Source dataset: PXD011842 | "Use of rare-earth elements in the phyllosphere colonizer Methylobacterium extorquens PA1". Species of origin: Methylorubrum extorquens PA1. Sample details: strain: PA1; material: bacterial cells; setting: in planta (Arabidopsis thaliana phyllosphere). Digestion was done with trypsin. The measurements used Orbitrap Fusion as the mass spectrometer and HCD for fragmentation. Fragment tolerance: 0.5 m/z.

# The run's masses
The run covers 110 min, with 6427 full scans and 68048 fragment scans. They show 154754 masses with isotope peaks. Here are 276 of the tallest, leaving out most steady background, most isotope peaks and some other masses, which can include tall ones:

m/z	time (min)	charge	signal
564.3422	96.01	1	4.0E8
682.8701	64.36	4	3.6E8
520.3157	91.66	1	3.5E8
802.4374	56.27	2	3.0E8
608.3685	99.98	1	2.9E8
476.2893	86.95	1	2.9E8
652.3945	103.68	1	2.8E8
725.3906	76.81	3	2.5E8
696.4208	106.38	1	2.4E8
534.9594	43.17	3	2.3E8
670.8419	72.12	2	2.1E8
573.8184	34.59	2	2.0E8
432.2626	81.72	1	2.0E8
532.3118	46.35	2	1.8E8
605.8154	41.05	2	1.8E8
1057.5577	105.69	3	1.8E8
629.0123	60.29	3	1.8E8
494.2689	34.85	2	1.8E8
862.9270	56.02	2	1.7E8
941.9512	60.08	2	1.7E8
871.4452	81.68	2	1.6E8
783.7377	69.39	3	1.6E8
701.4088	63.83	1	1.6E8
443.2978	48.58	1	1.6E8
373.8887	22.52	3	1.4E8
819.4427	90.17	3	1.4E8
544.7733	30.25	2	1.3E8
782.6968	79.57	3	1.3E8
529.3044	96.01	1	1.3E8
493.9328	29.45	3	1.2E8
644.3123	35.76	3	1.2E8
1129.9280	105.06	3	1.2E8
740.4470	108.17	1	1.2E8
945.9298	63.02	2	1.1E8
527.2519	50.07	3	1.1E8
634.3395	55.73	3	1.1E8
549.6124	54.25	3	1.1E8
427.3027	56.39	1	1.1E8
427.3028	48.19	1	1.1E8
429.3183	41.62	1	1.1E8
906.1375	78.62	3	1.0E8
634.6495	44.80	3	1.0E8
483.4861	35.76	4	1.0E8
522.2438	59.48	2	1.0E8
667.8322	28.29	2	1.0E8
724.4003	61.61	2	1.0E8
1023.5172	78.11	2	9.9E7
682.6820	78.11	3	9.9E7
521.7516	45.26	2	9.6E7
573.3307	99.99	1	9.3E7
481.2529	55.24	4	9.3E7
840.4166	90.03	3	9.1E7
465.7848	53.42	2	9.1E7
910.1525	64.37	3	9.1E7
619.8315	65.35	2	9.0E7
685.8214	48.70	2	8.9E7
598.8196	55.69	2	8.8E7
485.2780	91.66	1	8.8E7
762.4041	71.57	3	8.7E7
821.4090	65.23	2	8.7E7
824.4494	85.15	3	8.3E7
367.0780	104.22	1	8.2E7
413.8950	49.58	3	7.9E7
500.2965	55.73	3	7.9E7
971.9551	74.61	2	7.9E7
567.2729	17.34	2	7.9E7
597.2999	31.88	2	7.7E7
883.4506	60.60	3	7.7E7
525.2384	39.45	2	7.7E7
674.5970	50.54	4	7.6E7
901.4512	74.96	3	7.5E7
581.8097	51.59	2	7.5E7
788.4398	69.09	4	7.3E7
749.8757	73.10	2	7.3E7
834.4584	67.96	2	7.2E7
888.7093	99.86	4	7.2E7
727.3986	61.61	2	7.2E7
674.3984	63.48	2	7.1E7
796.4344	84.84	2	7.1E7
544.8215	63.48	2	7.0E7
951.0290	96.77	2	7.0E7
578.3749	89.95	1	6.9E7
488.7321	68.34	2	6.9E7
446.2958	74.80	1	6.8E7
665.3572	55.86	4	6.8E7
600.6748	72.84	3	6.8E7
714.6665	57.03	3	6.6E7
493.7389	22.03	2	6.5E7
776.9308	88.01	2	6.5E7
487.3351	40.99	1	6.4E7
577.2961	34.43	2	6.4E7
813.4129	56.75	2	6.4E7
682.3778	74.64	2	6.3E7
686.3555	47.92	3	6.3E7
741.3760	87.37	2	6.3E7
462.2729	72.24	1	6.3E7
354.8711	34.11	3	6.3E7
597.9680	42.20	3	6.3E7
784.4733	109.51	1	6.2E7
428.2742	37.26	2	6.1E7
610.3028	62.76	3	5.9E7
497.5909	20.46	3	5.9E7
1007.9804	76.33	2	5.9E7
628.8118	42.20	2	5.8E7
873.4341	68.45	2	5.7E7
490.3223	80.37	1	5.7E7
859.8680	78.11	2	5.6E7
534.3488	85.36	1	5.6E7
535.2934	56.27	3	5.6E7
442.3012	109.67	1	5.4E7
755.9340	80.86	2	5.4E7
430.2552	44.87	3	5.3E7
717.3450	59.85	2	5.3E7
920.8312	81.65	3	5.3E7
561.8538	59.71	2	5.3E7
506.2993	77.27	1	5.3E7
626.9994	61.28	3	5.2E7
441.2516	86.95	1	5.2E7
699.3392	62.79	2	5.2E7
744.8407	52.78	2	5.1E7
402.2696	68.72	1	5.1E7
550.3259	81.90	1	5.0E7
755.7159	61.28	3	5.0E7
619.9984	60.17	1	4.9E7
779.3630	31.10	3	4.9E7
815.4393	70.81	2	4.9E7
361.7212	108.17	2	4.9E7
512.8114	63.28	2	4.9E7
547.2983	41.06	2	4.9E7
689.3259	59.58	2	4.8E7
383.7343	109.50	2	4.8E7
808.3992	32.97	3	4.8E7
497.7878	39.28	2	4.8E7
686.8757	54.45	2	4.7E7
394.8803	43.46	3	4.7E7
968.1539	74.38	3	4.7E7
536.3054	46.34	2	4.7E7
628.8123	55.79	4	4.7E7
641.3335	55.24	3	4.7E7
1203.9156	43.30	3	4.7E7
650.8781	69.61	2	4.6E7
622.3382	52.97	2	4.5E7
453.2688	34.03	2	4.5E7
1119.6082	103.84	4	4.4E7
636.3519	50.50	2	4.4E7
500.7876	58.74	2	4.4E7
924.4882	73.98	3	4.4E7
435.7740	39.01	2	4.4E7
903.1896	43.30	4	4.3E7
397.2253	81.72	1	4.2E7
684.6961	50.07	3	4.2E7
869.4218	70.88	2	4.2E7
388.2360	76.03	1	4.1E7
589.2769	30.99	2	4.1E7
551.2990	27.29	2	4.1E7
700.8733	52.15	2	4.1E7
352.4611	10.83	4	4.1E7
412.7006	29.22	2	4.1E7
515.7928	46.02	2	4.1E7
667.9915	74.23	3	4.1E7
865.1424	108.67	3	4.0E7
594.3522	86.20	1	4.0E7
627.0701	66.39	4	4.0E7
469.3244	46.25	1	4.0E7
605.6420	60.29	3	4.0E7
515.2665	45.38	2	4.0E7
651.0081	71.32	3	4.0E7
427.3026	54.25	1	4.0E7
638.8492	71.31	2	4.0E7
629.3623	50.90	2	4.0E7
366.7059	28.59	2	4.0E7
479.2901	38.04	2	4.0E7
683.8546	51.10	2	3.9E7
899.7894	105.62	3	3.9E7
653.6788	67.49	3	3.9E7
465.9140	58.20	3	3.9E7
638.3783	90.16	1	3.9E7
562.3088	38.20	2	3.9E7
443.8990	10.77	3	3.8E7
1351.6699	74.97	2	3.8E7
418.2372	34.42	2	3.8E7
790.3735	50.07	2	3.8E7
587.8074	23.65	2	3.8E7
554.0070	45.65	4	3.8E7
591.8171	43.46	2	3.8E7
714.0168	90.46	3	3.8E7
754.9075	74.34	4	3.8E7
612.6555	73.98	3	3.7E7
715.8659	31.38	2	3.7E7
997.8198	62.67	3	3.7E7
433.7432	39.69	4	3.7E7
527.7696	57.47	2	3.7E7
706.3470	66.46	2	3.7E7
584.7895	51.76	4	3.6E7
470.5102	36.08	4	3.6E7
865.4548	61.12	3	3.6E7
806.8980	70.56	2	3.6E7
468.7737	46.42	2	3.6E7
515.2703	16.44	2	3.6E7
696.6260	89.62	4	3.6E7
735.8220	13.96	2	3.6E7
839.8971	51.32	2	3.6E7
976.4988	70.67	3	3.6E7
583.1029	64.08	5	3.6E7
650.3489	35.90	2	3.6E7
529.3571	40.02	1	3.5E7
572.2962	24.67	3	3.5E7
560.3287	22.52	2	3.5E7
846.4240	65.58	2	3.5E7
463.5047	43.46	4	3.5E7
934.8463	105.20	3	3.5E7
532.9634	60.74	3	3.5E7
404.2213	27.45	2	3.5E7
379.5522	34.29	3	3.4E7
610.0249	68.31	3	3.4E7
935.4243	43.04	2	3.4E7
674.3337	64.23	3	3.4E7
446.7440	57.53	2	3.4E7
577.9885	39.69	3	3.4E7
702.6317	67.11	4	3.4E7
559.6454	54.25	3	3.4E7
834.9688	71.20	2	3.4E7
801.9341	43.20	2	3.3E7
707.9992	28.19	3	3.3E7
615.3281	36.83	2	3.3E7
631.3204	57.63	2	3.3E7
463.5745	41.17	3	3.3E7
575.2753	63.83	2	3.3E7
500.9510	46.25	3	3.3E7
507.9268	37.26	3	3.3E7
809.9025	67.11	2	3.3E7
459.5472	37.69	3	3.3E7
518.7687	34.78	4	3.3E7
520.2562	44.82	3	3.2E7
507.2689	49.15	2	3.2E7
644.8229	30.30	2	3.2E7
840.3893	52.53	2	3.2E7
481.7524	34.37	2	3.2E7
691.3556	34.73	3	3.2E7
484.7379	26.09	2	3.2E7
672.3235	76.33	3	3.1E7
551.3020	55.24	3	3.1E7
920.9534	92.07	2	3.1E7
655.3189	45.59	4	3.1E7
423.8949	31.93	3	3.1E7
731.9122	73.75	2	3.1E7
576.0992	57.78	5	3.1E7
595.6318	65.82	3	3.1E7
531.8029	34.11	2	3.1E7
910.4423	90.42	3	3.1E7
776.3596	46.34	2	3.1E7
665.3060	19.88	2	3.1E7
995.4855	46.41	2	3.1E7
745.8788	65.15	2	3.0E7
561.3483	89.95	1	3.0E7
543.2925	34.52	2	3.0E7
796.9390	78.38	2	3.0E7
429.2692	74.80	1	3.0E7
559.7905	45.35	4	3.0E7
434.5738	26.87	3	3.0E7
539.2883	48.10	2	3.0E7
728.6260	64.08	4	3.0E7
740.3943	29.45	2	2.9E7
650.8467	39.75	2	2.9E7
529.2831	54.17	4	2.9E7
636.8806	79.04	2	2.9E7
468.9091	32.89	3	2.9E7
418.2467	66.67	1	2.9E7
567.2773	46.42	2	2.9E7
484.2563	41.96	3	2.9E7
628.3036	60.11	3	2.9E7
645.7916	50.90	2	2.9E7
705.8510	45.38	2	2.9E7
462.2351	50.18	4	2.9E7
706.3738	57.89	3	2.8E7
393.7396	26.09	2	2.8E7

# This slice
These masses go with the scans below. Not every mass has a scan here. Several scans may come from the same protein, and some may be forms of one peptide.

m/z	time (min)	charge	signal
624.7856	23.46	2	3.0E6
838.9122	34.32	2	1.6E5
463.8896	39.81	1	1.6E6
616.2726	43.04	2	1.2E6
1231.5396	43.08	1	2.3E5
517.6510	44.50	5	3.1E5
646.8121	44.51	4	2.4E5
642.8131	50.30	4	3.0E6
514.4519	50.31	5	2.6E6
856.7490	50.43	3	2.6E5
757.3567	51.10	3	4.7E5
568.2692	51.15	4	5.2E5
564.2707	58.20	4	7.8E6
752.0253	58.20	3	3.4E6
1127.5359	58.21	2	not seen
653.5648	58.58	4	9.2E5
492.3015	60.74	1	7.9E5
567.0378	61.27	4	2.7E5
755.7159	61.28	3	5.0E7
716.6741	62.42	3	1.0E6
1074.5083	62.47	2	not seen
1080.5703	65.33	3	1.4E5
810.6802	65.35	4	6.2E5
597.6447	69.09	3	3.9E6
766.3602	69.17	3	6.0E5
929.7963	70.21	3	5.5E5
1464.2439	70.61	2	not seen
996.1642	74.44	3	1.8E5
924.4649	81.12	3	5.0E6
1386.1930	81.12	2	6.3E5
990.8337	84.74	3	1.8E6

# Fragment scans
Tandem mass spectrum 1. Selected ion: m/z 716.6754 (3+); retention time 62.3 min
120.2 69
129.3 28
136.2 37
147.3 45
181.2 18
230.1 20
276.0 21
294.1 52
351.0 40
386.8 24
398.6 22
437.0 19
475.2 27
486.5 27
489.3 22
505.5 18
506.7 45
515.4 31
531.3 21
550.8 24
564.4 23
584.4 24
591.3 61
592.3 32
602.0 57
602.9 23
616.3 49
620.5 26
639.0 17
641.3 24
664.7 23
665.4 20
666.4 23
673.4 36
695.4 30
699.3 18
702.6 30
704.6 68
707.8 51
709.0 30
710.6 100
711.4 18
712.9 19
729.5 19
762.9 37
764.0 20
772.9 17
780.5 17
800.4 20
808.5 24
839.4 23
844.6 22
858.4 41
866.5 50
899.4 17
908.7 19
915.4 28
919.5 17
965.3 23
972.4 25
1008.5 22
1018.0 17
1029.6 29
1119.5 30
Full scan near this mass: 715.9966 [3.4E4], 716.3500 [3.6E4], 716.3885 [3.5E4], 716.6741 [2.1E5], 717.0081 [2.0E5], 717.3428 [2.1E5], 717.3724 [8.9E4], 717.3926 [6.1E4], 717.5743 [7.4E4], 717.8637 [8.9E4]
Peak identities: 710.6 (y12++), 120.2 (Imm-F), 591.3 (y5), 294.1 (y2), 866.5 (y7), 616.3 (b6), 147.3 (y1), 136.2 (Imm-Y), 515.4 (y8++), 1119.5 (b11), 1029.6 (y8), 915.4 (b9), 972.4 (b10), 800.4 (b8), 729.5 (b7)
ID: GTREGDLADGFYM[Oxidation]QPTVFK
Assignment confidence: 0.99
Protein: Aldehyde dehydrogenase (aldA, A0A1S1P1Q5, Methylorubrum extorquens)

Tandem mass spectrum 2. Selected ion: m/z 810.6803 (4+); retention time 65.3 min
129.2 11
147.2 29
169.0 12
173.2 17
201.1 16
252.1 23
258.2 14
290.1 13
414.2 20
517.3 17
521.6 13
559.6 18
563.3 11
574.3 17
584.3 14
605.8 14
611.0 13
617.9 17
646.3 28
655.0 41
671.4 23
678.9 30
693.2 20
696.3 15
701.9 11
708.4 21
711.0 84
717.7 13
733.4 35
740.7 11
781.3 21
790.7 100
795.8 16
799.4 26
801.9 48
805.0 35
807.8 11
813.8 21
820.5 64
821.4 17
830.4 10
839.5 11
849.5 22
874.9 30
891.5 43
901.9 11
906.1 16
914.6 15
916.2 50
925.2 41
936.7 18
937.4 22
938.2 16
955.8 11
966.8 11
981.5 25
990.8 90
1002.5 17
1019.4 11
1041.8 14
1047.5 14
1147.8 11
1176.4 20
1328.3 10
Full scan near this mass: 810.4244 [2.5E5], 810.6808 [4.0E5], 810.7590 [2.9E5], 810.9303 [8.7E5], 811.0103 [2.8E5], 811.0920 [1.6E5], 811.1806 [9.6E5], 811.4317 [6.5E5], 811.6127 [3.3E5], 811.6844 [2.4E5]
Peak identities: 790.7 (b15++), 990.8 (b19++), 820.5 (y7), 916.2 (b18-H2O++), 891.5 (y8), 925.2 (b18++), 733.4 (y6), 147.2 (y1), 646.3 (y5), 981.5 (b19-H2O++), 1002.5 (y9-NH3), 574.3 (y11++), 821.4 (y7 isotope), 517.3 (y4), 258.2 (y2-H2O), 1047.5 (b20++), 584.3 (b11++), 717.7 (b21+++), 807.8 (b24+++), 1019.4 (y9 or y29+++)
ID: AIKRVEAITQGSPLDPATMIGAQASSEQLEK
Assignment confidence: 0.99
Protein: Aldehyde dehydrogenase (aldA, A0A1S1P1Q5, Methylorubrum extorquens)

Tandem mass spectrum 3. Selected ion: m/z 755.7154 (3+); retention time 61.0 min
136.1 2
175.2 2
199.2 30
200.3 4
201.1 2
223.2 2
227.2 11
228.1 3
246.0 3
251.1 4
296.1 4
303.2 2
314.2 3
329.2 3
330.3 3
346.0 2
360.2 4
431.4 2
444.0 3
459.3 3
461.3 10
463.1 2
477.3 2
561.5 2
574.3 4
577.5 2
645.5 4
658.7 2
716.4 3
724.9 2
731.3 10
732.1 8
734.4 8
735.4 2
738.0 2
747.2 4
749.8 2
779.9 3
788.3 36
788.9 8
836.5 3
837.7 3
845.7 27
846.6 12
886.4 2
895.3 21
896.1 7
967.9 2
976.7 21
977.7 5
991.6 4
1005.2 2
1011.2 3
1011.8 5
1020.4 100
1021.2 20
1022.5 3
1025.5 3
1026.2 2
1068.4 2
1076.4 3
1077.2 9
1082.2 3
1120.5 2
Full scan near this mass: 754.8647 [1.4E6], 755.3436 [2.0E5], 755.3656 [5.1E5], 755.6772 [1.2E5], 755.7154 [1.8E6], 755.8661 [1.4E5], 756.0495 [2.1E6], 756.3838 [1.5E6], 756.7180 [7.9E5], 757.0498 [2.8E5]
Peak identities: 1020.4 (y19++), 788.3 (y15++), 199.2 (a2), 845.7 (y16++), 895.3 (y17++), 976.7 (y18++), 227.2 (b2), 731.3 (y14++), 461.3 (y5), 734.4 (y7), 296.1 (b3-H2O), 991.6 (y10), 360.2 (y4), 574.3 (y6), 314.2 (b3), 716.4 (y7-H2O), 459.3 (b4-H2O), 175.2 (y1), 735.4 (y7 isotope), 136.1 (Imm-Y), 303.2 (y3), 477.3 (b4), 1120.5 (y11)
ID: ILSYVDIGRQEGAEC[Carbamidomethyl]LTGGAR
Assignment confidence: 0.99
Protein: Aldehyde dehydrogenase (aldA, A0A1S1P1Q5, Methylorubrum extorquens)

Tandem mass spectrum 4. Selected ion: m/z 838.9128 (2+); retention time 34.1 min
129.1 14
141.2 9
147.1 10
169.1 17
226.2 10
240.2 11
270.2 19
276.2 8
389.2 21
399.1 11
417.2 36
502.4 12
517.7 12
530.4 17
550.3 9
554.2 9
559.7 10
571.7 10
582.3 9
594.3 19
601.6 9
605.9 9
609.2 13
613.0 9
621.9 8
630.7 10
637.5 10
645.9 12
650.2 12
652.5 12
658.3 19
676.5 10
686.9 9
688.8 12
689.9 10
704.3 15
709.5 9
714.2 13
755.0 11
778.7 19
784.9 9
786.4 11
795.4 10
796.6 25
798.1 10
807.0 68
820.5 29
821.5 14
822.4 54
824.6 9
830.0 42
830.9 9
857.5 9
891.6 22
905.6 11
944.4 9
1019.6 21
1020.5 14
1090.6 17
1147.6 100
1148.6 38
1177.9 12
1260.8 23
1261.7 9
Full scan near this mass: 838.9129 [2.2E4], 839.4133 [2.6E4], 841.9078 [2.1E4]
Compared with scan 2, the neutral mass is about 1562.88 Da lighter. The peaks in common include that scan's y1, y7 and y8.
Peak identities: 1147.6 (y11), 830.0 (prec-H2O++), 1148.6 (y11 isotope), 417.2 (b4), 820.5 (y7), 1260.8 (y12), 891.6 (y8), 389.2 (y3), 1019.6 (y9), 270.2 (b3), 658.3 (b7), 530.4 (b5), 169.1 (b2), 1090.6 (y10), 821.5 (y7 isotope), 1020.5 (y9 isotope), 129.1 (y1-H2O), 502.4 (a5), 786.4 (b8), 755.0 (y14++), 399.1 (b4-H2O), 147.1 (y1), 1261.7 (y12 isotope), 141.2 (a2), 944.4 (b10), 857.5 (b9), 276.2 (y2)
ID: PATM[Oxidation]IGAQASSEQLEK
Assignment confidence: 0.99
Protein: Aldehyde dehydrogenase (aldA, A0A1S1P1Q5, Methylorubrum extorquens)

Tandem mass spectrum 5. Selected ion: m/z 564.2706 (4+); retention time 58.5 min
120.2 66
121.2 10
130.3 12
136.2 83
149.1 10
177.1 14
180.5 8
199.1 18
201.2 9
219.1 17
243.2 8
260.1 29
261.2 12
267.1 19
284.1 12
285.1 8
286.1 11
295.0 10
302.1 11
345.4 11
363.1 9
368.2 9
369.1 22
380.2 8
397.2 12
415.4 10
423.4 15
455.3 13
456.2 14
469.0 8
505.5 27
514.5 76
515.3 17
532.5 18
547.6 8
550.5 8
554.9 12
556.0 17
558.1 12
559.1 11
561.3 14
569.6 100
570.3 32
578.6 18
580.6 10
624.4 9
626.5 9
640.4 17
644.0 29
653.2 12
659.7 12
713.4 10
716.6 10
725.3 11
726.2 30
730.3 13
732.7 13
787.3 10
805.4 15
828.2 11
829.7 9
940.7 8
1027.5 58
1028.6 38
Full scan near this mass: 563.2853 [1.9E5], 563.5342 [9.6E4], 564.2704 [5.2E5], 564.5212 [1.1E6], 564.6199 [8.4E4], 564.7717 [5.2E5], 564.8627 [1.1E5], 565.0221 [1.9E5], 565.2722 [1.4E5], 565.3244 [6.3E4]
Peak identities: 136.2 (Imm-Y), 514.5 (y9++), 120.2 (Imm-F), 1027.5 (y9), 1028.6 (y9 isotope), 644.0 (y11++), 578.6 (y10++), 805.4 (b8), 455.3 (y4), 730.3 (y6), 284.1 (b3-H2O), 397.2 (b4-H2O), 302.1 (b3), 725.3 (y12++), 787.3 (b8-H2O), 713.4 (b13++ or y6-NH3), 415.4 (b4 or y7++), 243.2 (y2-H2O), 550.5 (b10++)
ID: EGDLADGFYMQPTVFKGHNK
Assignment confidence: 0.99
Protein: Aldehyde dehydrogenase (aldA, A0A1S1P1Q5, Methylorubrum extorquens)

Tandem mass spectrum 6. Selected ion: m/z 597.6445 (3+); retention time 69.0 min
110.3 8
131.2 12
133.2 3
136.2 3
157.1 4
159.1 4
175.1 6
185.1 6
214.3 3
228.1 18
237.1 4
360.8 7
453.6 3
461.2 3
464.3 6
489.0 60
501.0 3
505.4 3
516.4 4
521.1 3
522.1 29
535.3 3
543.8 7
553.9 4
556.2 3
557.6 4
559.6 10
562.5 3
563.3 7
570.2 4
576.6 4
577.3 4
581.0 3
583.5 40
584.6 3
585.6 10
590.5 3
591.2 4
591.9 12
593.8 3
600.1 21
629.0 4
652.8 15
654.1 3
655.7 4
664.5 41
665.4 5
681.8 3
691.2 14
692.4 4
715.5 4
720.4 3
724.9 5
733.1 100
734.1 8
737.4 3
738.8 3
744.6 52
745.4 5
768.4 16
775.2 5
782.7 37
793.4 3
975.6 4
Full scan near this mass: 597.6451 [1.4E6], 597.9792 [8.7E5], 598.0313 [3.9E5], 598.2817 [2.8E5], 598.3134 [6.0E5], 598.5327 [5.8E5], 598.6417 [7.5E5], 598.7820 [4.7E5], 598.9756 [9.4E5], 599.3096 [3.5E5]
Peak identities: 733.1 (y11++), 489.0 (y11+++), 744.6 (b12++), 664.5 (y10++), 782.7 (y12++), 522.1 (y12+++), 600.1 (y9++), 228.1 (b2), 591.9 (prec-H2O+++), 110.3 (Imm-H), 175.1 (y1), 464.3 (b4), 157.1 (y1-H2O), 720.4 (y5), 793.4 (b7)
ID: [Carbamyl]-ALVHESIYDRFIER
Assignment confidence: 0.70
Other possibilities: something else, probability 0.30
Protein: Aldehyde dehydrogenase (aldA, A0A1S1P1Q5, Methylorubrum extorquens), if the peptide is right

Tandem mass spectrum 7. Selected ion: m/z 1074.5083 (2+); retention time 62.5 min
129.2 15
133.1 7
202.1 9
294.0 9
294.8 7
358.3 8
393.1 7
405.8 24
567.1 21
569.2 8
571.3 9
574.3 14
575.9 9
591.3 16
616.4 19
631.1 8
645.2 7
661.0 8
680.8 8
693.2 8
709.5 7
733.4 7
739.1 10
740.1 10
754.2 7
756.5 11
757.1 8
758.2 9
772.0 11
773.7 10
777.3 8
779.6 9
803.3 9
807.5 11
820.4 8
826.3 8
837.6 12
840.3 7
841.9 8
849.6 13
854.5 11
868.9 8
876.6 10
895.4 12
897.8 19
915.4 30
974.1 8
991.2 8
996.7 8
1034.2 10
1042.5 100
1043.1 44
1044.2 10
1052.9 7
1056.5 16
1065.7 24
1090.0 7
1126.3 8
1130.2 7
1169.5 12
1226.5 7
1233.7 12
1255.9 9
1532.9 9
The same neutral mass as scan 1, at another charge and at about the same time. The peaks in common include scan 1's b6, b9, y2 and y5.
Peak identities: 915.4 (b9), 1065.7 (prec-H2O++), 616.4 (b6), 591.3 (y5), 129.2 (y1-H2O), 574.3 (y5-NH3), 849.6 (y7-NH3), 1233.7 (y10), 1532.9 (y13), 294.0 (y2), 779.6 (b14++), 393.1 (y3)
ID: GTREGDLADGFYM[Oxidation]QPTVFK
Assignment confidence: 0.90
Protein: Aldehyde dehydrogenase (aldA, A0A1S1P1Q5, Methylorubrum extorquens)

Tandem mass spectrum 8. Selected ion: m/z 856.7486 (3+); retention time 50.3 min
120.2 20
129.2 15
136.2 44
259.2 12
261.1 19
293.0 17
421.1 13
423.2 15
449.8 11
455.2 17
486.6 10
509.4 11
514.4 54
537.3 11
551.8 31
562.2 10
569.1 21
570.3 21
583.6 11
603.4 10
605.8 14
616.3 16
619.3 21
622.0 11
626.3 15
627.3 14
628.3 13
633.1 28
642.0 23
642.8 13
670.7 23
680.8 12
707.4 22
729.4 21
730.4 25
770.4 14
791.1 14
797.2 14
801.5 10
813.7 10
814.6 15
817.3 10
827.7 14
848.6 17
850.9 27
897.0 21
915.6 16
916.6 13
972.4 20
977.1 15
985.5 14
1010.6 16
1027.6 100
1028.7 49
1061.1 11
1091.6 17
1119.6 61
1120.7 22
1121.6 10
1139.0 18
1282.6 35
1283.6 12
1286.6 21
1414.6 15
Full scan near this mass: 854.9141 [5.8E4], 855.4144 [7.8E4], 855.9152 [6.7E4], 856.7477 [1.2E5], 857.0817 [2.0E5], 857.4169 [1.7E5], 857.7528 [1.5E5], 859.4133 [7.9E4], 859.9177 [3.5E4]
Relative to scan 5, this peptide measures about 314.17 Da heavier. Shared peaks include that scan's y4, y6, y9 and y9++. Shifted by that mass, divided by the ion's charge: that scan's b3 to 616.3 (b6 here), b8 to 1119.6 (b11 here), b10++ to 707.4 (b13++ here).
Peak identities: 1027.6 (y9), 1119.6 (b11), 514.4 (y9++), 1028.7 (y9 isotope), 136.2 (Imm-Y), 1282.6 (b12), 850.9 (prec-H2O+++), 730.4 (y6), 642.0 (b12++), 707.4 (b13++), 1120.7 (b11 isotope), 1286.6 (y11), 729.4 (b7), 972.4 (b10), 120.2 (Imm-F), 261.1 (y2), 455.2 (y4), 616.3 (b6), 977.1 (y17++), 129.2 (y1-H2O), 770.4 (b21+++), 827.7 (y14++), 1283.6 (b12 isotope)
ID: GTREGDLADGFYMQPTVFKGHNK
Assignment confidence: 0.99
Protein: Aldehyde dehydrogenase (aldA, A0A1S1P1Q5, Methylorubrum extorquens)

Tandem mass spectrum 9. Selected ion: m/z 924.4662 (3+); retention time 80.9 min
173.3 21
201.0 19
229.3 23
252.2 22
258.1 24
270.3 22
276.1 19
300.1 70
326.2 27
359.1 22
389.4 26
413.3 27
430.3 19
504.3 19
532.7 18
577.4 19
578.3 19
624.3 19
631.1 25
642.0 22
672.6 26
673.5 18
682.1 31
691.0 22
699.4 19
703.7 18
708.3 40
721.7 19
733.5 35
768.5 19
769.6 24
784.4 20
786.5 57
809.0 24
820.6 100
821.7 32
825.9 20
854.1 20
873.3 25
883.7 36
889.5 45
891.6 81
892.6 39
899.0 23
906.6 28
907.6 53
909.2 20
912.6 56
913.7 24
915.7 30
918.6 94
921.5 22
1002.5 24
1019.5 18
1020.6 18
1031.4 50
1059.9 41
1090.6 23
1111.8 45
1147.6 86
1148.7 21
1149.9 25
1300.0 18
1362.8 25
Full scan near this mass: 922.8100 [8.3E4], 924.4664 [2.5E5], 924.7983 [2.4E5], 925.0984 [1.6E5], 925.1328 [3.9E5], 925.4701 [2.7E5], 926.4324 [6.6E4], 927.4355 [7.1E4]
Relative to scan 2, this peptide measures about 468.32 Da lighter. Shared peaks include scan 2's y6, y7 and y8. Moved by the same mass, divided by the ion's charge: that scan's b18++ to 691.0 (b14++ here).
Peak identities: 820.6 (y7), 918.6 (prec-H2O+++), 1147.6 (y11), 891.6 (y8), 300.1 (b3), 786.5 (b8), 1111.8 (b11), 892.6 (y8 isotope), 883.7 (b9), 733.5 (y6), 821.7 (y7 isotope), 682.1 (b14-H2O++), 413.3 (b4), 389.4 (y3), 631.1 (y12++), 769.6 (b8-NH3), 1090.6 (y10), 229.3 (b2), 691.0 (b14++), 1148.7 (y11 isotope), 699.4 (b7), 768.5 (b8-H2O), 276.1 (y2), 1019.5 (y9)
ID: VEAITQGSPLDPATMIGAQASSEQLEK
Assignment confidence: 0.99
Protein: Aldehyde dehydrogenase (aldA, A0A1S1P1Q5, Methylorubrum extorquens)

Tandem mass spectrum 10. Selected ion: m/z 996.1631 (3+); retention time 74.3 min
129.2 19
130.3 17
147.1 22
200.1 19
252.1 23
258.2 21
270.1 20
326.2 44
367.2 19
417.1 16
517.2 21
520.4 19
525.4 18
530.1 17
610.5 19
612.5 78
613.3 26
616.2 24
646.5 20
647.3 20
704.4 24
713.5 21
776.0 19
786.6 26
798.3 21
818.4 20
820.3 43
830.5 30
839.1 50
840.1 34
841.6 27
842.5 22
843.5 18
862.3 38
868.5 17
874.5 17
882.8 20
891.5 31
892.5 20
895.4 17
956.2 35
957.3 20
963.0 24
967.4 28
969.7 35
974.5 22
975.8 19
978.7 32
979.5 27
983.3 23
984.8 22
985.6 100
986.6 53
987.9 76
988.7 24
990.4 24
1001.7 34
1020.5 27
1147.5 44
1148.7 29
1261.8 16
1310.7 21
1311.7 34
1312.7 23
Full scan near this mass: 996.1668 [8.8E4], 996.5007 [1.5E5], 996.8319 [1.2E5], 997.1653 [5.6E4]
Against scan 4, this peptide measures about 1309.66 Da heavier. Recurring here: that scan's y1, y7, y8 and y11.
Peak identities: 985.6 (b9), 612.5 (b5), 986.6 (b9 isotope), 839.1 (y16++), 1147.5 (y11), 820.3 (y7), 1001.7 (y19++), 891.5 (y8), 841.6 (b7), 613.3 (b5 isotope), 990.4 (prec-H2O+++), 704.4 (b13++ or y13++), 984.8 (b19++), 147.1 (y1), 258.2 (y2-H2O), 1310.7 (b12), 713.5 (b6), 517.2 (y4), 646.5 (y5), 892.5 (y8 isotope), 129.2 (y1-H2O), 975.8 (b19-H2O++), 200.1 (b1), 874.5 (y8-NH3)
ID: [Carbamyl]-RVEAITQGSPLDPATM[Oxidation]IGAQASSEQLEK
Assignment confidence: 0.70
Other possibilities: something else, probability 0.30
Protein: Aldehyde dehydrogenase (aldA, A0A1S1P1Q5, Methylorubrum extorquens), if the peptide is right

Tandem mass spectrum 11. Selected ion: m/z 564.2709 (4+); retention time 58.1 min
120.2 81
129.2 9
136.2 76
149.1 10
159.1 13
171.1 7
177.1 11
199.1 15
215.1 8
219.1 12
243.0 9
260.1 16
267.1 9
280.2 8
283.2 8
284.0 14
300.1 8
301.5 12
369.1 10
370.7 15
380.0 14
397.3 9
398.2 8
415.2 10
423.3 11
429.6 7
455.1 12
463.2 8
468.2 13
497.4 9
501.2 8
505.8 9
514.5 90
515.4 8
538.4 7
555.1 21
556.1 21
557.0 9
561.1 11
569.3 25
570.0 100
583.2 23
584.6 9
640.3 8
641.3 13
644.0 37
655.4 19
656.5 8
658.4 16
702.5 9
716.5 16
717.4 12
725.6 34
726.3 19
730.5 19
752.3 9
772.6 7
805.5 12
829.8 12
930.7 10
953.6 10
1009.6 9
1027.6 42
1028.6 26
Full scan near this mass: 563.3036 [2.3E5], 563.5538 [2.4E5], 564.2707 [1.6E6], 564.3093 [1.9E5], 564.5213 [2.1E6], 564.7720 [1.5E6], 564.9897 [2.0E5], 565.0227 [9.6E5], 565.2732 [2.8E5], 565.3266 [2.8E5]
The same precursor as scan 5 and at about the same time. Recurring here: that scan's b8, y4, y6, y9, y9++, y11++ and y12++.
Peak identities: 514.5 (y9++), 120.2 (Imm-F), 136.2 (Imm-Y), 1027.6 (y9), 644.0 (y11++), 725.6 (y12++), 1028.6 (y9 isotope), 583.2 (y5 or b6-H2O), 730.5 (y6), 658.4 (b7), 159.1 (a2), 468.2 (b5-H2O), 455.1 (y4), 805.5 (b8), 930.7 (y8), 415.2 (b4), 1009.6 (y9-H2O), 129.2 (y1-H2O), 640.3 (b7-H2O), 429.6 (y11+++)
ID: EGDLADGFYMQPTVFKGHNK
Assignment confidence: 0.99
Protein: Aldehyde dehydrogenase (aldA, A0A1S1P1Q5, Methylorubrum extorquens)

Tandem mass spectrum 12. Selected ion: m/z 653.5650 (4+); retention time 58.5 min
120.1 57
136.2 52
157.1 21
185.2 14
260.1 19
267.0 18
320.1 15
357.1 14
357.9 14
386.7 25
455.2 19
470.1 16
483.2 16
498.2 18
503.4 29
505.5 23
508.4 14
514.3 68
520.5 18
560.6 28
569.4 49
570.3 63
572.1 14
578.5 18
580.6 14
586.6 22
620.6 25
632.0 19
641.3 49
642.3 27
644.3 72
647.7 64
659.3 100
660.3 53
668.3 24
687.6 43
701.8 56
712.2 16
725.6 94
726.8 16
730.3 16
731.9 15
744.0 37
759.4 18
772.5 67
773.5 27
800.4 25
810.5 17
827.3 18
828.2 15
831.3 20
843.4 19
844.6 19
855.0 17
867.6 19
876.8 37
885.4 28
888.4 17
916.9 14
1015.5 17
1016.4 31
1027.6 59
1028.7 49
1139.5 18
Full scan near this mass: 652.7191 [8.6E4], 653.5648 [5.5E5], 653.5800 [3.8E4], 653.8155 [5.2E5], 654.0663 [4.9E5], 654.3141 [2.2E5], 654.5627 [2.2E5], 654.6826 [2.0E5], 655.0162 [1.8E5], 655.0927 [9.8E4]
Against scan 8, this peptide measures about 43.01 Da heavier. The peaks in common include that scan's y4, y6, y9 and y9++. Shifted by that mass: that scan's b6 to 659.3, b7 to 772.5, b10 to 1015.5.
Peak identities: 659.3 (b6), 725.6 (y12++), 644.3 (y11++), 514.3 (y9++), 772.5 (b7), 1027.6 (y9), 120.1 (Imm-F), 660.3 (b6 isotope), 136.2 (Imm-Y), 1028.7 (y9 isotope), 641.3 (b6-H2O), 885.4 (y15++), 773.5 (b7 isotope), 642.3 (b6-H2O isotope), 386.7 (b7++), 843.4 (b8), 455.2 (y4), 578.5 (y10++), 1015.5 (b10), 730.3 (y6), 508.4 (b10++)
ID: [Carbamyl]-GTREGDLADGFYMQPTVFKGHNK
Assignment confidence: 0.70
Other possibilities: something else, probability 0.30
Protein: Aldehyde dehydrogenase (aldA, A0A1S1P1Q5, Methylorubrum extorquens), if the peptide is right

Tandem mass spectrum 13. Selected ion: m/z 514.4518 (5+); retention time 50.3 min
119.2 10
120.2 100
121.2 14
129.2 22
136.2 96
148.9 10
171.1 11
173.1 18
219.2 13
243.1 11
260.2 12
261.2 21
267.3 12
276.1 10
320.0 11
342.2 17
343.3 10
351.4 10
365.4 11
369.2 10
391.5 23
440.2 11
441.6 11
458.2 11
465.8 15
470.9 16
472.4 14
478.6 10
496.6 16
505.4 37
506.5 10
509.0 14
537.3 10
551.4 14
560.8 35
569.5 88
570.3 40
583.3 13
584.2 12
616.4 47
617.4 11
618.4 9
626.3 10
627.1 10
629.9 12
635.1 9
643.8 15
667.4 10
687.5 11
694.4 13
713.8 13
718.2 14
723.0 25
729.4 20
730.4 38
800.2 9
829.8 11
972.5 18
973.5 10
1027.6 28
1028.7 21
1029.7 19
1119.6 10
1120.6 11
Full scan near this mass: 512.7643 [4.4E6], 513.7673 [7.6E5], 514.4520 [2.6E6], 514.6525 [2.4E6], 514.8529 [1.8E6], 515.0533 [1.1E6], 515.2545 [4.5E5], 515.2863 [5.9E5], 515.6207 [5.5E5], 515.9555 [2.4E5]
Same neutral mass as scan 8, in a different charge state and at about the same time. Recurring here: scan 8's b6, b7, b10, b11, y2, y6 and y9.
Peak identities: 120.2 (Imm-F), 136.2 (Imm-Y), 616.4 (b6), 730.4 (y6), 1027.6 (y9), 261.2 (y2), 1028.7 (y9 isotope), 729.4 (b7), 972.5 (b10), 465.8 (y8++), 643.8 (y11++), 551.4 (b11-H2O++), 583.3 (y5), 617.4 (b6 isotope), 365.4 (b7++), 973.5 (b10 isotope), 1119.6 (b11)
ID: GTREGDLADGFYMQPTVFKGHNK
Assignment confidence: 0.99
Protein: Aldehyde dehydrogenase (aldA, A0A1S1P1Q5, Methylorubrum extorquens)

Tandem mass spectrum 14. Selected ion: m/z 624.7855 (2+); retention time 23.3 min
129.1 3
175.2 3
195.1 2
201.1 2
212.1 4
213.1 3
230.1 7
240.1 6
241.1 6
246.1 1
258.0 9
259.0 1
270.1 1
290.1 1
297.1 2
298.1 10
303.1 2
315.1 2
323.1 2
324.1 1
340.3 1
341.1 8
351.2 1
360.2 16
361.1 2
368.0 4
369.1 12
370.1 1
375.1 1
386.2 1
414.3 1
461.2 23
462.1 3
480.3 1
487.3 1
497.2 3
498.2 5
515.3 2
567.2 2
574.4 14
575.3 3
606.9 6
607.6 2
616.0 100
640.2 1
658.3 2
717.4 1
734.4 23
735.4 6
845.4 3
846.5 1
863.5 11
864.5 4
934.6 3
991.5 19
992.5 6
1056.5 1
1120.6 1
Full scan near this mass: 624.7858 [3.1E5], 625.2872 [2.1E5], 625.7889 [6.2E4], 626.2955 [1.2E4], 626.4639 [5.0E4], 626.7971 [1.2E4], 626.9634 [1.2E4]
Relative to scan 3, this peptide measures about 1016.57 Da lighter. Recurring here: that scan's y1, y3, y4, y5, y6, y7 and y10.
Peak identities: 616.0 (prec-H2O++), 734.4 (y7), 461.2 (y5), 991.5 (y10), 360.2 (y4), 574.4 (y6), 369.1 (b4-NH3), 863.5 (y8), 298.1 (b3-NH3), 258.0 (b2), 230.1 (a2), 992.5 (y10 isotope), 240.1 (b2-H2O), 735.4 (y7 isotope), 498.2 (b5-NH3), 864.5 (y8 isotope), 497.2 (b5-H2O), 575.3 (y6 isotope), 462.1 (y5 isotope), 934.6 (y9), 845.4 (y8-H2O), 175.2 (y1), 303.1 (y3), 361.1 (y4 isotope), 246.1 (y2), 370.1 (b4-NH3 isotope)
ID: QEGAEC[Carbamidomethyl]LTGGAR
Assignment confidence: 0.99
Protein: Aldehyde dehydrogenase (aldA, A0A1S1P1Q5, Methylorubrum extorquens)

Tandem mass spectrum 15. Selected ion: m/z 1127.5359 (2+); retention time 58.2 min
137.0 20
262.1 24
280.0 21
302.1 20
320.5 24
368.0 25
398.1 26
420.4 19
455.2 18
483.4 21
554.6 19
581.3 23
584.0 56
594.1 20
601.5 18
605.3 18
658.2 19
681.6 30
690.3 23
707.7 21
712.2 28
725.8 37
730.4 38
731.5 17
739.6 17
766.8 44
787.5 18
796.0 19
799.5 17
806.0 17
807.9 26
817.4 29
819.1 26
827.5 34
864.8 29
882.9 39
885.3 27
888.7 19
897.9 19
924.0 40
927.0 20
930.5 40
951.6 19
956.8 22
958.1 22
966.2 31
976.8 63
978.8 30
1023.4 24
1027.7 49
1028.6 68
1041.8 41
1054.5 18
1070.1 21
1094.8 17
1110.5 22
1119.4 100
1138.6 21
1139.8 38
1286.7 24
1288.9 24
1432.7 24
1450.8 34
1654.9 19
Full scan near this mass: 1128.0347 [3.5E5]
The same neutral mass as scan 11, at another charge and at about the same time. The peaks in common include that scan's b7, y4, y6, y8, y9 and y12++.
Peak identities: 1119.4 (prec-NH3++), 976.8 (y17++), 1027.7 (y9), 930.5 (y8), 730.4 (y6), 725.8 (y12++), 827.5 (y14++), 885.3 (y15++), 398.1 (y3), 1432.7 (y12-NH3), 1286.7 (y11), 1138.6 (y10-NH3), 302.1 (b3), 658.2 (b7), 601.5 (b6), 787.5 (b8-H2O), 455.2 (y4), 731.5 (y6 isotope)
ID: EGDLADGFYMQPTVFKGHNK
Assignment confidence: 0.99
Protein: Aldehyde dehydrogenase (aldA, A0A1S1P1Q5, Methylorubrum extorquens)

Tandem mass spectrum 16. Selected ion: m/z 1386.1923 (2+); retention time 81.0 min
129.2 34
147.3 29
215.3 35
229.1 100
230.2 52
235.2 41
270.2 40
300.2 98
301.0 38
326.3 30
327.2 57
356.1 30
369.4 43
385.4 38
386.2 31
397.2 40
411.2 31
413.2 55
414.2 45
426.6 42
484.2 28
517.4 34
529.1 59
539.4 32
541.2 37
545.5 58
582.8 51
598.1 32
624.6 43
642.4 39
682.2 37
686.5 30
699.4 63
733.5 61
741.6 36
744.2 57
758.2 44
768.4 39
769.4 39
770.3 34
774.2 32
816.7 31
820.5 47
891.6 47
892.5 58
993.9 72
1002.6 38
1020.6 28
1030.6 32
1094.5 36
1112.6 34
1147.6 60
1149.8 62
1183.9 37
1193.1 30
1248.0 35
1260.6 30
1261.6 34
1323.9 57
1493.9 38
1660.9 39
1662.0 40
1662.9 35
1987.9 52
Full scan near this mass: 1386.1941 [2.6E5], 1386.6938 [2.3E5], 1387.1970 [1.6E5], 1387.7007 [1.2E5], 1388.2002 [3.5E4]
Same neutral mass as scan 9, in a different charge state and at about the same time. The peaks in common include scan 9's b2, b3, b4, b7, y6, y7, y8 and y11.
Peak identities: 229.1 (b2), 300.2 (b3), 993.9 (y19++), 699.4 (b7), 733.5 (y6), 1147.6 (y11), 413.2 (b4), 820.5 (y7), 891.6 (y8), 1662.0 (y16 isotope), 642.4 (b6), 769.4 (b8-NH3), 768.4 (b8-H2O), 1660.9 (y16), 1094.5 (b11-NH3), 129.2 (y1-H2O), 517.4 (y4), 1260.6 (y12), 147.3 (y1)
ID: VEAITQGSPLDPATMIGAQASSEQLEK
Assignment confidence: 0.99
Protein: Aldehyde dehydrogenase (aldA, A0A1S1P1Q5, Methylorubrum extorquens)

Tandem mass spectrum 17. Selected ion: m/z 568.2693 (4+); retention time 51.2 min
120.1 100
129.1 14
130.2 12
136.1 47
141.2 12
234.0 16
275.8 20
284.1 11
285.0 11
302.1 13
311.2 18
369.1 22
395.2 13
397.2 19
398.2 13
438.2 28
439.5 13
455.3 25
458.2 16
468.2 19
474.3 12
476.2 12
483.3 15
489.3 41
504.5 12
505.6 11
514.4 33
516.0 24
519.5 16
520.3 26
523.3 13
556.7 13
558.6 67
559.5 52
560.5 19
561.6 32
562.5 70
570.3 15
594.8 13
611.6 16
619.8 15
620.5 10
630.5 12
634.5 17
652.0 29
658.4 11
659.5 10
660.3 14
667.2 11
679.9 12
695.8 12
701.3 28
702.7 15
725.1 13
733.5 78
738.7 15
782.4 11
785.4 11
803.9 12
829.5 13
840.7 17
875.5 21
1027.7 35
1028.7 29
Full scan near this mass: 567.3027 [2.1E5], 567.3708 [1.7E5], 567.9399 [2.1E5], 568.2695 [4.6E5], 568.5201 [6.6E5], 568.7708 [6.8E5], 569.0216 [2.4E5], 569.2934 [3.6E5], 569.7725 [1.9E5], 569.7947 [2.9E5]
Compared with scan 15, the neutral mass is about 15.99 Da heavier. The peaks in common include scan 15's b3, b7, y4 and y9. Moved by the same mass, divided by the ion's charge: that scan's y12++ to 733.5.
Peak identities: 120.1 (Imm-F), 733.5 (y12++), 558.6 (b10++), 136.1 (Imm-Y), 489.3 (y12+++), 1027.7 (y9), 514.4 (y9++), 652.0 (y11++), 1028.7 (y9 isotope), 438.2 (y4-NH3), 455.3 (y4), 397.2 (b4-H2O), 468.2 (b5-H2O), 129.1 (y1-H2O), 302.1 (b3), 829.5 (y7), 658.4 (b7), 284.1 (b3-H2O)
ID: EGDLADGFYM[Oxidation]QPTVFKGHNK
Assignment confidence: 0.99
Protein: Aldehyde dehydrogenase (aldA, A0A1S1P1Q5, Methylorubrum extorquens)

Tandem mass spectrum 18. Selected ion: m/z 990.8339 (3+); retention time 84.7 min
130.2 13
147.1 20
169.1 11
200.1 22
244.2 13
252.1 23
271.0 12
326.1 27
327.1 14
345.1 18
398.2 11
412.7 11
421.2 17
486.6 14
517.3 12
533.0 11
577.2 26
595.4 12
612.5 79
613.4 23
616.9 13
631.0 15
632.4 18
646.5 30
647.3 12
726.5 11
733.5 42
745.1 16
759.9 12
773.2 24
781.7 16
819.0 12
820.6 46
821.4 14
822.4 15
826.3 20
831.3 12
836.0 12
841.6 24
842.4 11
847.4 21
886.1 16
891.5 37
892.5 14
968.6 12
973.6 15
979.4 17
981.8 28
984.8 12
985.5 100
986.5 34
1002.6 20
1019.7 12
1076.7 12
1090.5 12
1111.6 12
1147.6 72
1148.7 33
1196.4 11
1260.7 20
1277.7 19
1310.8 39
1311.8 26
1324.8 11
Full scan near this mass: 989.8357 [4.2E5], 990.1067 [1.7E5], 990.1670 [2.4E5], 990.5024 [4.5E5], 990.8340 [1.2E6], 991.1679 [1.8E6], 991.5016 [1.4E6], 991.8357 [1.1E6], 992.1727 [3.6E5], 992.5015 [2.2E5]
Against scan 9, this peptide measures about 199.10 Da heavier. The peaks in common include that scan's y6, y7, y8, y9, y10, y11 and y12++. Moved by the same mass: that scan's b4 to 612.5 (b5 here), b8 to 985.5 (b9 here), b11 to 1310.8 (b12 here).
Peak identities: 985.5 (b9), 612.5 (b5), 1147.6 (y11), 820.6 (y7), 733.5 (y6), 1310.8 (b12), 891.5 (y8), 986.5 (b9 isotope), 1148.7 (y11 isotope), 646.5 (y5), 1311.8 (b12 isotope), 841.6 (b7), 613.4 (b5 isotope), 200.1 (b1), 1260.7 (y12), 147.1 (y1), 1002.6 (y9-NH3), 421.2 (b7++), 631.0 (y12++), 821.4 (y7 isotope), 892.5 (y8 isotope), 130.2 (y1-NH3), 1090.5 (y10), 595.4 (b5-NH3), 831.3 (y16++), 517.3 (y4), 647.3 (y5 isotope), 1019.7 (y9), 968.6 (b9-NH3)
ID: [Carbamyl]-RVEAITQGSPLDPATMIGAQASSEQLEK
Assignment confidence: 0.60
Other possibilities: something else, probability 0.40
Protein: Aldehyde dehydrogenase (aldA, A0A1S1P1Q5, Methylorubrum extorquens), if the peptide is right

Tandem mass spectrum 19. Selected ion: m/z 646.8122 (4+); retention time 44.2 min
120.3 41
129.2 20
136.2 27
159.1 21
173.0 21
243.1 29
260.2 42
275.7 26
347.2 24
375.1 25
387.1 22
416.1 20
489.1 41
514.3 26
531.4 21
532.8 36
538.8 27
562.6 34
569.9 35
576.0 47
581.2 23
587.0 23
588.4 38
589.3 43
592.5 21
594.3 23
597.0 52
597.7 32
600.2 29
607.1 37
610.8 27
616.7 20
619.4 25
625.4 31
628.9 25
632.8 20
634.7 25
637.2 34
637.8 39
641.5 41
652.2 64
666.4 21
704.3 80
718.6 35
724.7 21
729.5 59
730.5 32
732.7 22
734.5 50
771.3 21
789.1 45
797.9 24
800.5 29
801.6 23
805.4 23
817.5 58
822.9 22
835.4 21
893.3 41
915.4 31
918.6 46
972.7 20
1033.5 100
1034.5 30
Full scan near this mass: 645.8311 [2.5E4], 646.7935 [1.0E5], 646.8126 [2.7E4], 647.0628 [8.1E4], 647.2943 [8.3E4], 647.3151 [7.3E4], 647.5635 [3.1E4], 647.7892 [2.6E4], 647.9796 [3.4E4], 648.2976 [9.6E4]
Compared with scan 8, the neutral mass is about 16.00 Da heavier. Recurring here: that scan's b7 and y9++. Shifted by that mass, divided by the ion's charge: that scan's y14++ to 835.4.
Peak identities: 652.2 (y11++), 729.5 (b7), 893.3 (y15++), 120.3 (Imm-F), 915.4 (b9), 243.1 (y2-H2O), 800.5 (b8), 136.2 (Imm-Y), 514.3 (y9++), 835.4 (y14++), 159.1 (b2), 632.8 (b12-H2O++)
ID: GTREGDLADGFYM[Oxidation]QPTVFKGHNK
Assignment confidence: 0.90
Protein: Aldehyde dehydrogenase (aldA, A0A1S1P1Q5, Methylorubrum extorquens)

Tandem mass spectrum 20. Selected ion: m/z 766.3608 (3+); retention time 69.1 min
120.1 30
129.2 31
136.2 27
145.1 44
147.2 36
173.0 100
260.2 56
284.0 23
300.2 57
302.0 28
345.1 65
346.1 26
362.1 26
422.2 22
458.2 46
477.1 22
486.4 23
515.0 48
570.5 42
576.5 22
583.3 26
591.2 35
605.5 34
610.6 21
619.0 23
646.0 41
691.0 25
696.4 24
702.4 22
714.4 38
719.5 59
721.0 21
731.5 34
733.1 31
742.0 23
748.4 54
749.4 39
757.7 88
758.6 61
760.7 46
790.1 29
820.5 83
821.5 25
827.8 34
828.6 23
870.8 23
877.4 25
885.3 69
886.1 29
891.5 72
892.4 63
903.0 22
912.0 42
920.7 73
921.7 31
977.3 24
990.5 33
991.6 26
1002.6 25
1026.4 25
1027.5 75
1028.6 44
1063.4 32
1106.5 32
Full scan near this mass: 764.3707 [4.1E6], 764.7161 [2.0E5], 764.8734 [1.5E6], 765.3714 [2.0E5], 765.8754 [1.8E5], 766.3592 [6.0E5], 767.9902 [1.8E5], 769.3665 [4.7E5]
Peak identities: 173.0 (b1), 1027.5 (y9), 920.7 (y16++), 885.3 (y15++), 345.1 (b3), 760.7 (prec-H2O+++), 458.2 (b4), 1028.6 (y9 isotope), 145.1 (a1), 147.2 (y1), 827.8 (y14++), 1063.4 (y19++), 120.1 (Imm-F), 790.1 (y13-H2O++), 136.2 (Imm-Y), 583.3 (y5), 977.3 (y17++)
ID: [Carbamyl]-EGDLADGFYMQPTVFKGHNK
Assignment confidence: 0.40
Other possibilities: something else, probability 0.60
Protein: Aldehyde dehydrogenase (aldA, A0A1S1P1Q5, Methylorubrum extorquens), if the peptide is right

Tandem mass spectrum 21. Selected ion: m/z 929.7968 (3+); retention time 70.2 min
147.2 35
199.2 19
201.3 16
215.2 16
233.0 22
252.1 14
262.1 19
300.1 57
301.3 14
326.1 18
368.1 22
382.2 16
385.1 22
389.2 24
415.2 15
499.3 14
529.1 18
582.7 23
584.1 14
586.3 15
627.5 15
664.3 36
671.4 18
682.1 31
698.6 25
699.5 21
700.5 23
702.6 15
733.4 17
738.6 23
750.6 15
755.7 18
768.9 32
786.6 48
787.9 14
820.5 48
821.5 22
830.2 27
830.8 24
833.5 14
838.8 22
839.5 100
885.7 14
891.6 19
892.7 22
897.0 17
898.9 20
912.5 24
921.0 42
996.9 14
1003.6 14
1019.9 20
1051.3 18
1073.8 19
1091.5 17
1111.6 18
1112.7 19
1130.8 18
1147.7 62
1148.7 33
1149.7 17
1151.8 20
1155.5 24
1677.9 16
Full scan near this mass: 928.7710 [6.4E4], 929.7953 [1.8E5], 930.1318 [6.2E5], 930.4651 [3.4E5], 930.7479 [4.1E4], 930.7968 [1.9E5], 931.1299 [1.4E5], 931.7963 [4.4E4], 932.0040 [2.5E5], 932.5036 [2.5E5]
Against scan 9, this peptide measures about 15.99 Da heavier. Recurring here: scan 9's b3, b8, b11, y3, y6, y7, y8 and y11.
Peak identities: 1147.7 (y11), 300.1 (b3), 786.6 (b8), 820.5 (y7), 147.2 (y1), 1148.7 (y11 isotope), 682.1 (b14-H2O++), 830.2 (y16-H2O++), 389.2 (y3), 821.5 (y7 isotope), 1073.8 (y21++), 891.6 (y8), 1111.6 (b11), 671.4 (a7), 733.4 (y6), 201.3 (a2)
ID: VEAITQGSPLDPATM[Oxidation]IGAQASSEQLEK
Assignment confidence: 0.99
Protein: Aldehyde dehydrogenase (aldA, A0A1S1P1Q5, Methylorubrum extorquens)

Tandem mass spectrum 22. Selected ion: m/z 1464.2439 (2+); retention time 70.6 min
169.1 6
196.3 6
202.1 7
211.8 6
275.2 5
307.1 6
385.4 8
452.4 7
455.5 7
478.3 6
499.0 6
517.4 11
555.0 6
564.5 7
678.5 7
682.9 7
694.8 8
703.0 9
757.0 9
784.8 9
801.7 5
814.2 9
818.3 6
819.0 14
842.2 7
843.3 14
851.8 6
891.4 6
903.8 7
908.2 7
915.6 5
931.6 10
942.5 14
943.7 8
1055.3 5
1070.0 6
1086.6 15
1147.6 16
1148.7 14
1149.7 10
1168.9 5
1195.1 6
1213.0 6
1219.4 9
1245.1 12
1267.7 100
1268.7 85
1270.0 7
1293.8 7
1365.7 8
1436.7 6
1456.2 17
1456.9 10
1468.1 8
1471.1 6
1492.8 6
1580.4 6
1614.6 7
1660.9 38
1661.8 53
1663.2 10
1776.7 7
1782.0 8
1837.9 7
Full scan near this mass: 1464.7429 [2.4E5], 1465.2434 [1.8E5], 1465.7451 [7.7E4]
Against scan 9, the neutral mass is about 156.10 Da heavier. Shared peaks include scan 9's y8 and y11. Shifted by that mass: that scan's b2 to 385.4 (b3 here), b8 to 942.5 (b9 here), b11 to 1267.7 (b12 here).
Peak identities: 1267.7 (b12), 1268.7 (b12 isotope), 1660.9 (y16), 1456.2 (prec-NH3++), 1147.6 (y11), 942.5 (b9), 1148.7 (y11 isotope), 517.4 (y4), 943.7 (b9 isotope), 385.4 (b3), 1837.9 (b18), 1492.8 (y14), 891.4 (y8)
ID: RVEAITQGSPLDPATMIGAQASSEQLEK
Assignment confidence: 0.90
Protein: Aldehyde dehydrogenase (aldA, A0A1S1P1Q5, Methylorubrum extorquens)

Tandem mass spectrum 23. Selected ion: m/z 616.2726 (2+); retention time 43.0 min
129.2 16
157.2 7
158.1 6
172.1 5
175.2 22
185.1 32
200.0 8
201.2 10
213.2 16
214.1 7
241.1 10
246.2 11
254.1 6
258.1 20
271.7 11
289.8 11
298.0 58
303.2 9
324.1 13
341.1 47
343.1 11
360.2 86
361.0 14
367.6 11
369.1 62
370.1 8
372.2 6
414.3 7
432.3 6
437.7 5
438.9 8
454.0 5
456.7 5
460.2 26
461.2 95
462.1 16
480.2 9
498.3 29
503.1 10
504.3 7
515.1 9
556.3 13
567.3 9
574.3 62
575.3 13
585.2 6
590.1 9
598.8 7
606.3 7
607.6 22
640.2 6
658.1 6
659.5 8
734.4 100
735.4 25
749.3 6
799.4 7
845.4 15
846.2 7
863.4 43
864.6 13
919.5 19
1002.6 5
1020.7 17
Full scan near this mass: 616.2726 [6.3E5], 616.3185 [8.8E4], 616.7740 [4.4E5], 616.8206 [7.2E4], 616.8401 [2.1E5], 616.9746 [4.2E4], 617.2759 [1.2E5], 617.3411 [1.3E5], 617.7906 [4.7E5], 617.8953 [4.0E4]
Against scan 14, the neutral mass is about 17.03 Da lighter. Recurring here: that scan's y1, y2, y3, y4, y5, y6, y7 and y8. Moved by the same mass: scan 14's b2 to 241.1.
Peak identities: 734.4 (y7), 461.2 (y5), 360.2 (y4), 369.1 (b4), 574.3 (y6), 298.0 (b3), 341.1 (a4), 863.4 (y8), 498.3 (b5), 735.4 (y7 isotope), 175.2 (y1), 607.6 (prec-H2O++), 213.2 (a2), 462.1 (y5 isotope), 845.4 (y8-H2O), 361.0 (y4 isotope), 575.3 (y6 isotope), 864.6 (y8 isotope), 246.2 (y2), 343.1 (y4-NH3), 241.1 (b2), 303.2 (y3), 480.2 (b5-H2O), 370.1 (b4 isotope), 157.2 (y1-H2O), 658.1 (b6), 432.3 (y8++), 640.2 (b6-H2O)
ID: [Gln->pyro-Glu]-QEGAEC[Carbamidomethyl]LTGGAR
Assignment confidence: 0.99
Protein: Aldehyde dehydrogenase (aldA, A0A1S1P1Q5, Methylorubrum extorquens)

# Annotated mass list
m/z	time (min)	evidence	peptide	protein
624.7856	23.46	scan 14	QEGAEC[Carbamidomethyl]LTGGAR	aldA
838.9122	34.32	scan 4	PATM[Oxidation]IGAQASSEQLEK	aldA
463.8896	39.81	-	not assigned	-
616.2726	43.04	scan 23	[Gln->pyro-Glu]-QEGAEC[Carbamidomethyl]LTGGAR	aldA
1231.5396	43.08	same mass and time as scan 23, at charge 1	[Gln->pyro-Glu]-QEGAEC[Carbamidomethyl]LTGGAR	aldA
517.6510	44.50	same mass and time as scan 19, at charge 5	GTREGDLADGFYM[Oxidation]QPTVFKGHNK	aldA
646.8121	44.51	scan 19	GTREGDLADGFYM[Oxidation]QPTVFKGHNK	aldA
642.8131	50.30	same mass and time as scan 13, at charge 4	GTREGDLADGFYMQPTVFKGHNK	aldA
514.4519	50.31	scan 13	GTREGDLADGFYMQPTVFKGHNK	aldA
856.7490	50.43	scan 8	GTREGDLADGFYMQPTVFKGHNK	aldA
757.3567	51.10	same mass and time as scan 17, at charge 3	EGDLADGFYM[Oxidation]QPTVFKGHNK	aldA
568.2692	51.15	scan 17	EGDLADGFYM[Oxidation]QPTVFKGHNK	aldA
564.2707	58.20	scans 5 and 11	EGDLADGFYMQPTVFKGHNK	aldA
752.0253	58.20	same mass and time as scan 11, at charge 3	EGDLADGFYMQPTVFKGHNK	aldA
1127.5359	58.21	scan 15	EGDLADGFYMQPTVFKGHNK	aldA
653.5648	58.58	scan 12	[Carbamyl]-GTREGDLADGFYMQPTVFKGHNK (uncertain)	aldA, if the peptide is right
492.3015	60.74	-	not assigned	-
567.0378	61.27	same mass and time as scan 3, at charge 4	ILSYVDIGRQEGAEC[Carbamidomethyl]LTGGAR	aldA
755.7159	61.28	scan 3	ILSYVDIGRQEGAEC[Carbamidomethyl]LTGGAR	aldA
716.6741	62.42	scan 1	GTREGDLADGFYM[Oxidation]QPTVFK	aldA
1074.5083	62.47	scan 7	GTREGDLADGFYM[Oxidation]QPTVFK	aldA
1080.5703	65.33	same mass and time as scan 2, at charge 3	AIKRVEAITQGSPLDPATMIGAQASSEQLEK	aldA
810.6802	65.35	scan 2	AIKRVEAITQGSPLDPATMIGAQASSEQLEK	aldA
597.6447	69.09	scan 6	[Carbamyl]-ALVHESIYDRFIER (uncertain)	aldA, if the peptide is right
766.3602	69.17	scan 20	[Carbamyl]-EGDLADGFYMQPTVFKGHNK (only a guess)	aldA, if the peptide is right
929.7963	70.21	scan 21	VEAITQGSPLDPATM[Oxidation]IGAQASSEQLEK	aldA
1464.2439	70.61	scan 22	RVEAITQGSPLDPATMIGAQASSEQLEK	aldA
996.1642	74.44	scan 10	[Carbamyl]-RVEAITQGSPLDPATM[Oxidation]IGAQASSEQLEK (uncertain)	aldA, if the peptide is right
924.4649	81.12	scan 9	VEAITQGSPLDPATMIGAQASSEQLEK	aldA
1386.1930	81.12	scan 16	VEAITQGSPLDPATMIGAQASSEQLEK	aldA
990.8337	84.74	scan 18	[Carbamyl]-RVEAITQGSPLDPATMIGAQASSEQLEK (uncertain)	aldA, if the peptide is right

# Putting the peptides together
- Scans 1, 2, 3, 4, 5, 7, 8, 9, 11, 13, 14, 15, 16, 17, 19, 21, 22 and 23: 9 peptides of Aldehyde dehydrogenase (aldA, A0A1S1P1Q5, Methylorubrum extorquens). These scans cover residues 322-396 of its 507 residues. Scans 6, 10, 12, 18 and 20 may belong here too.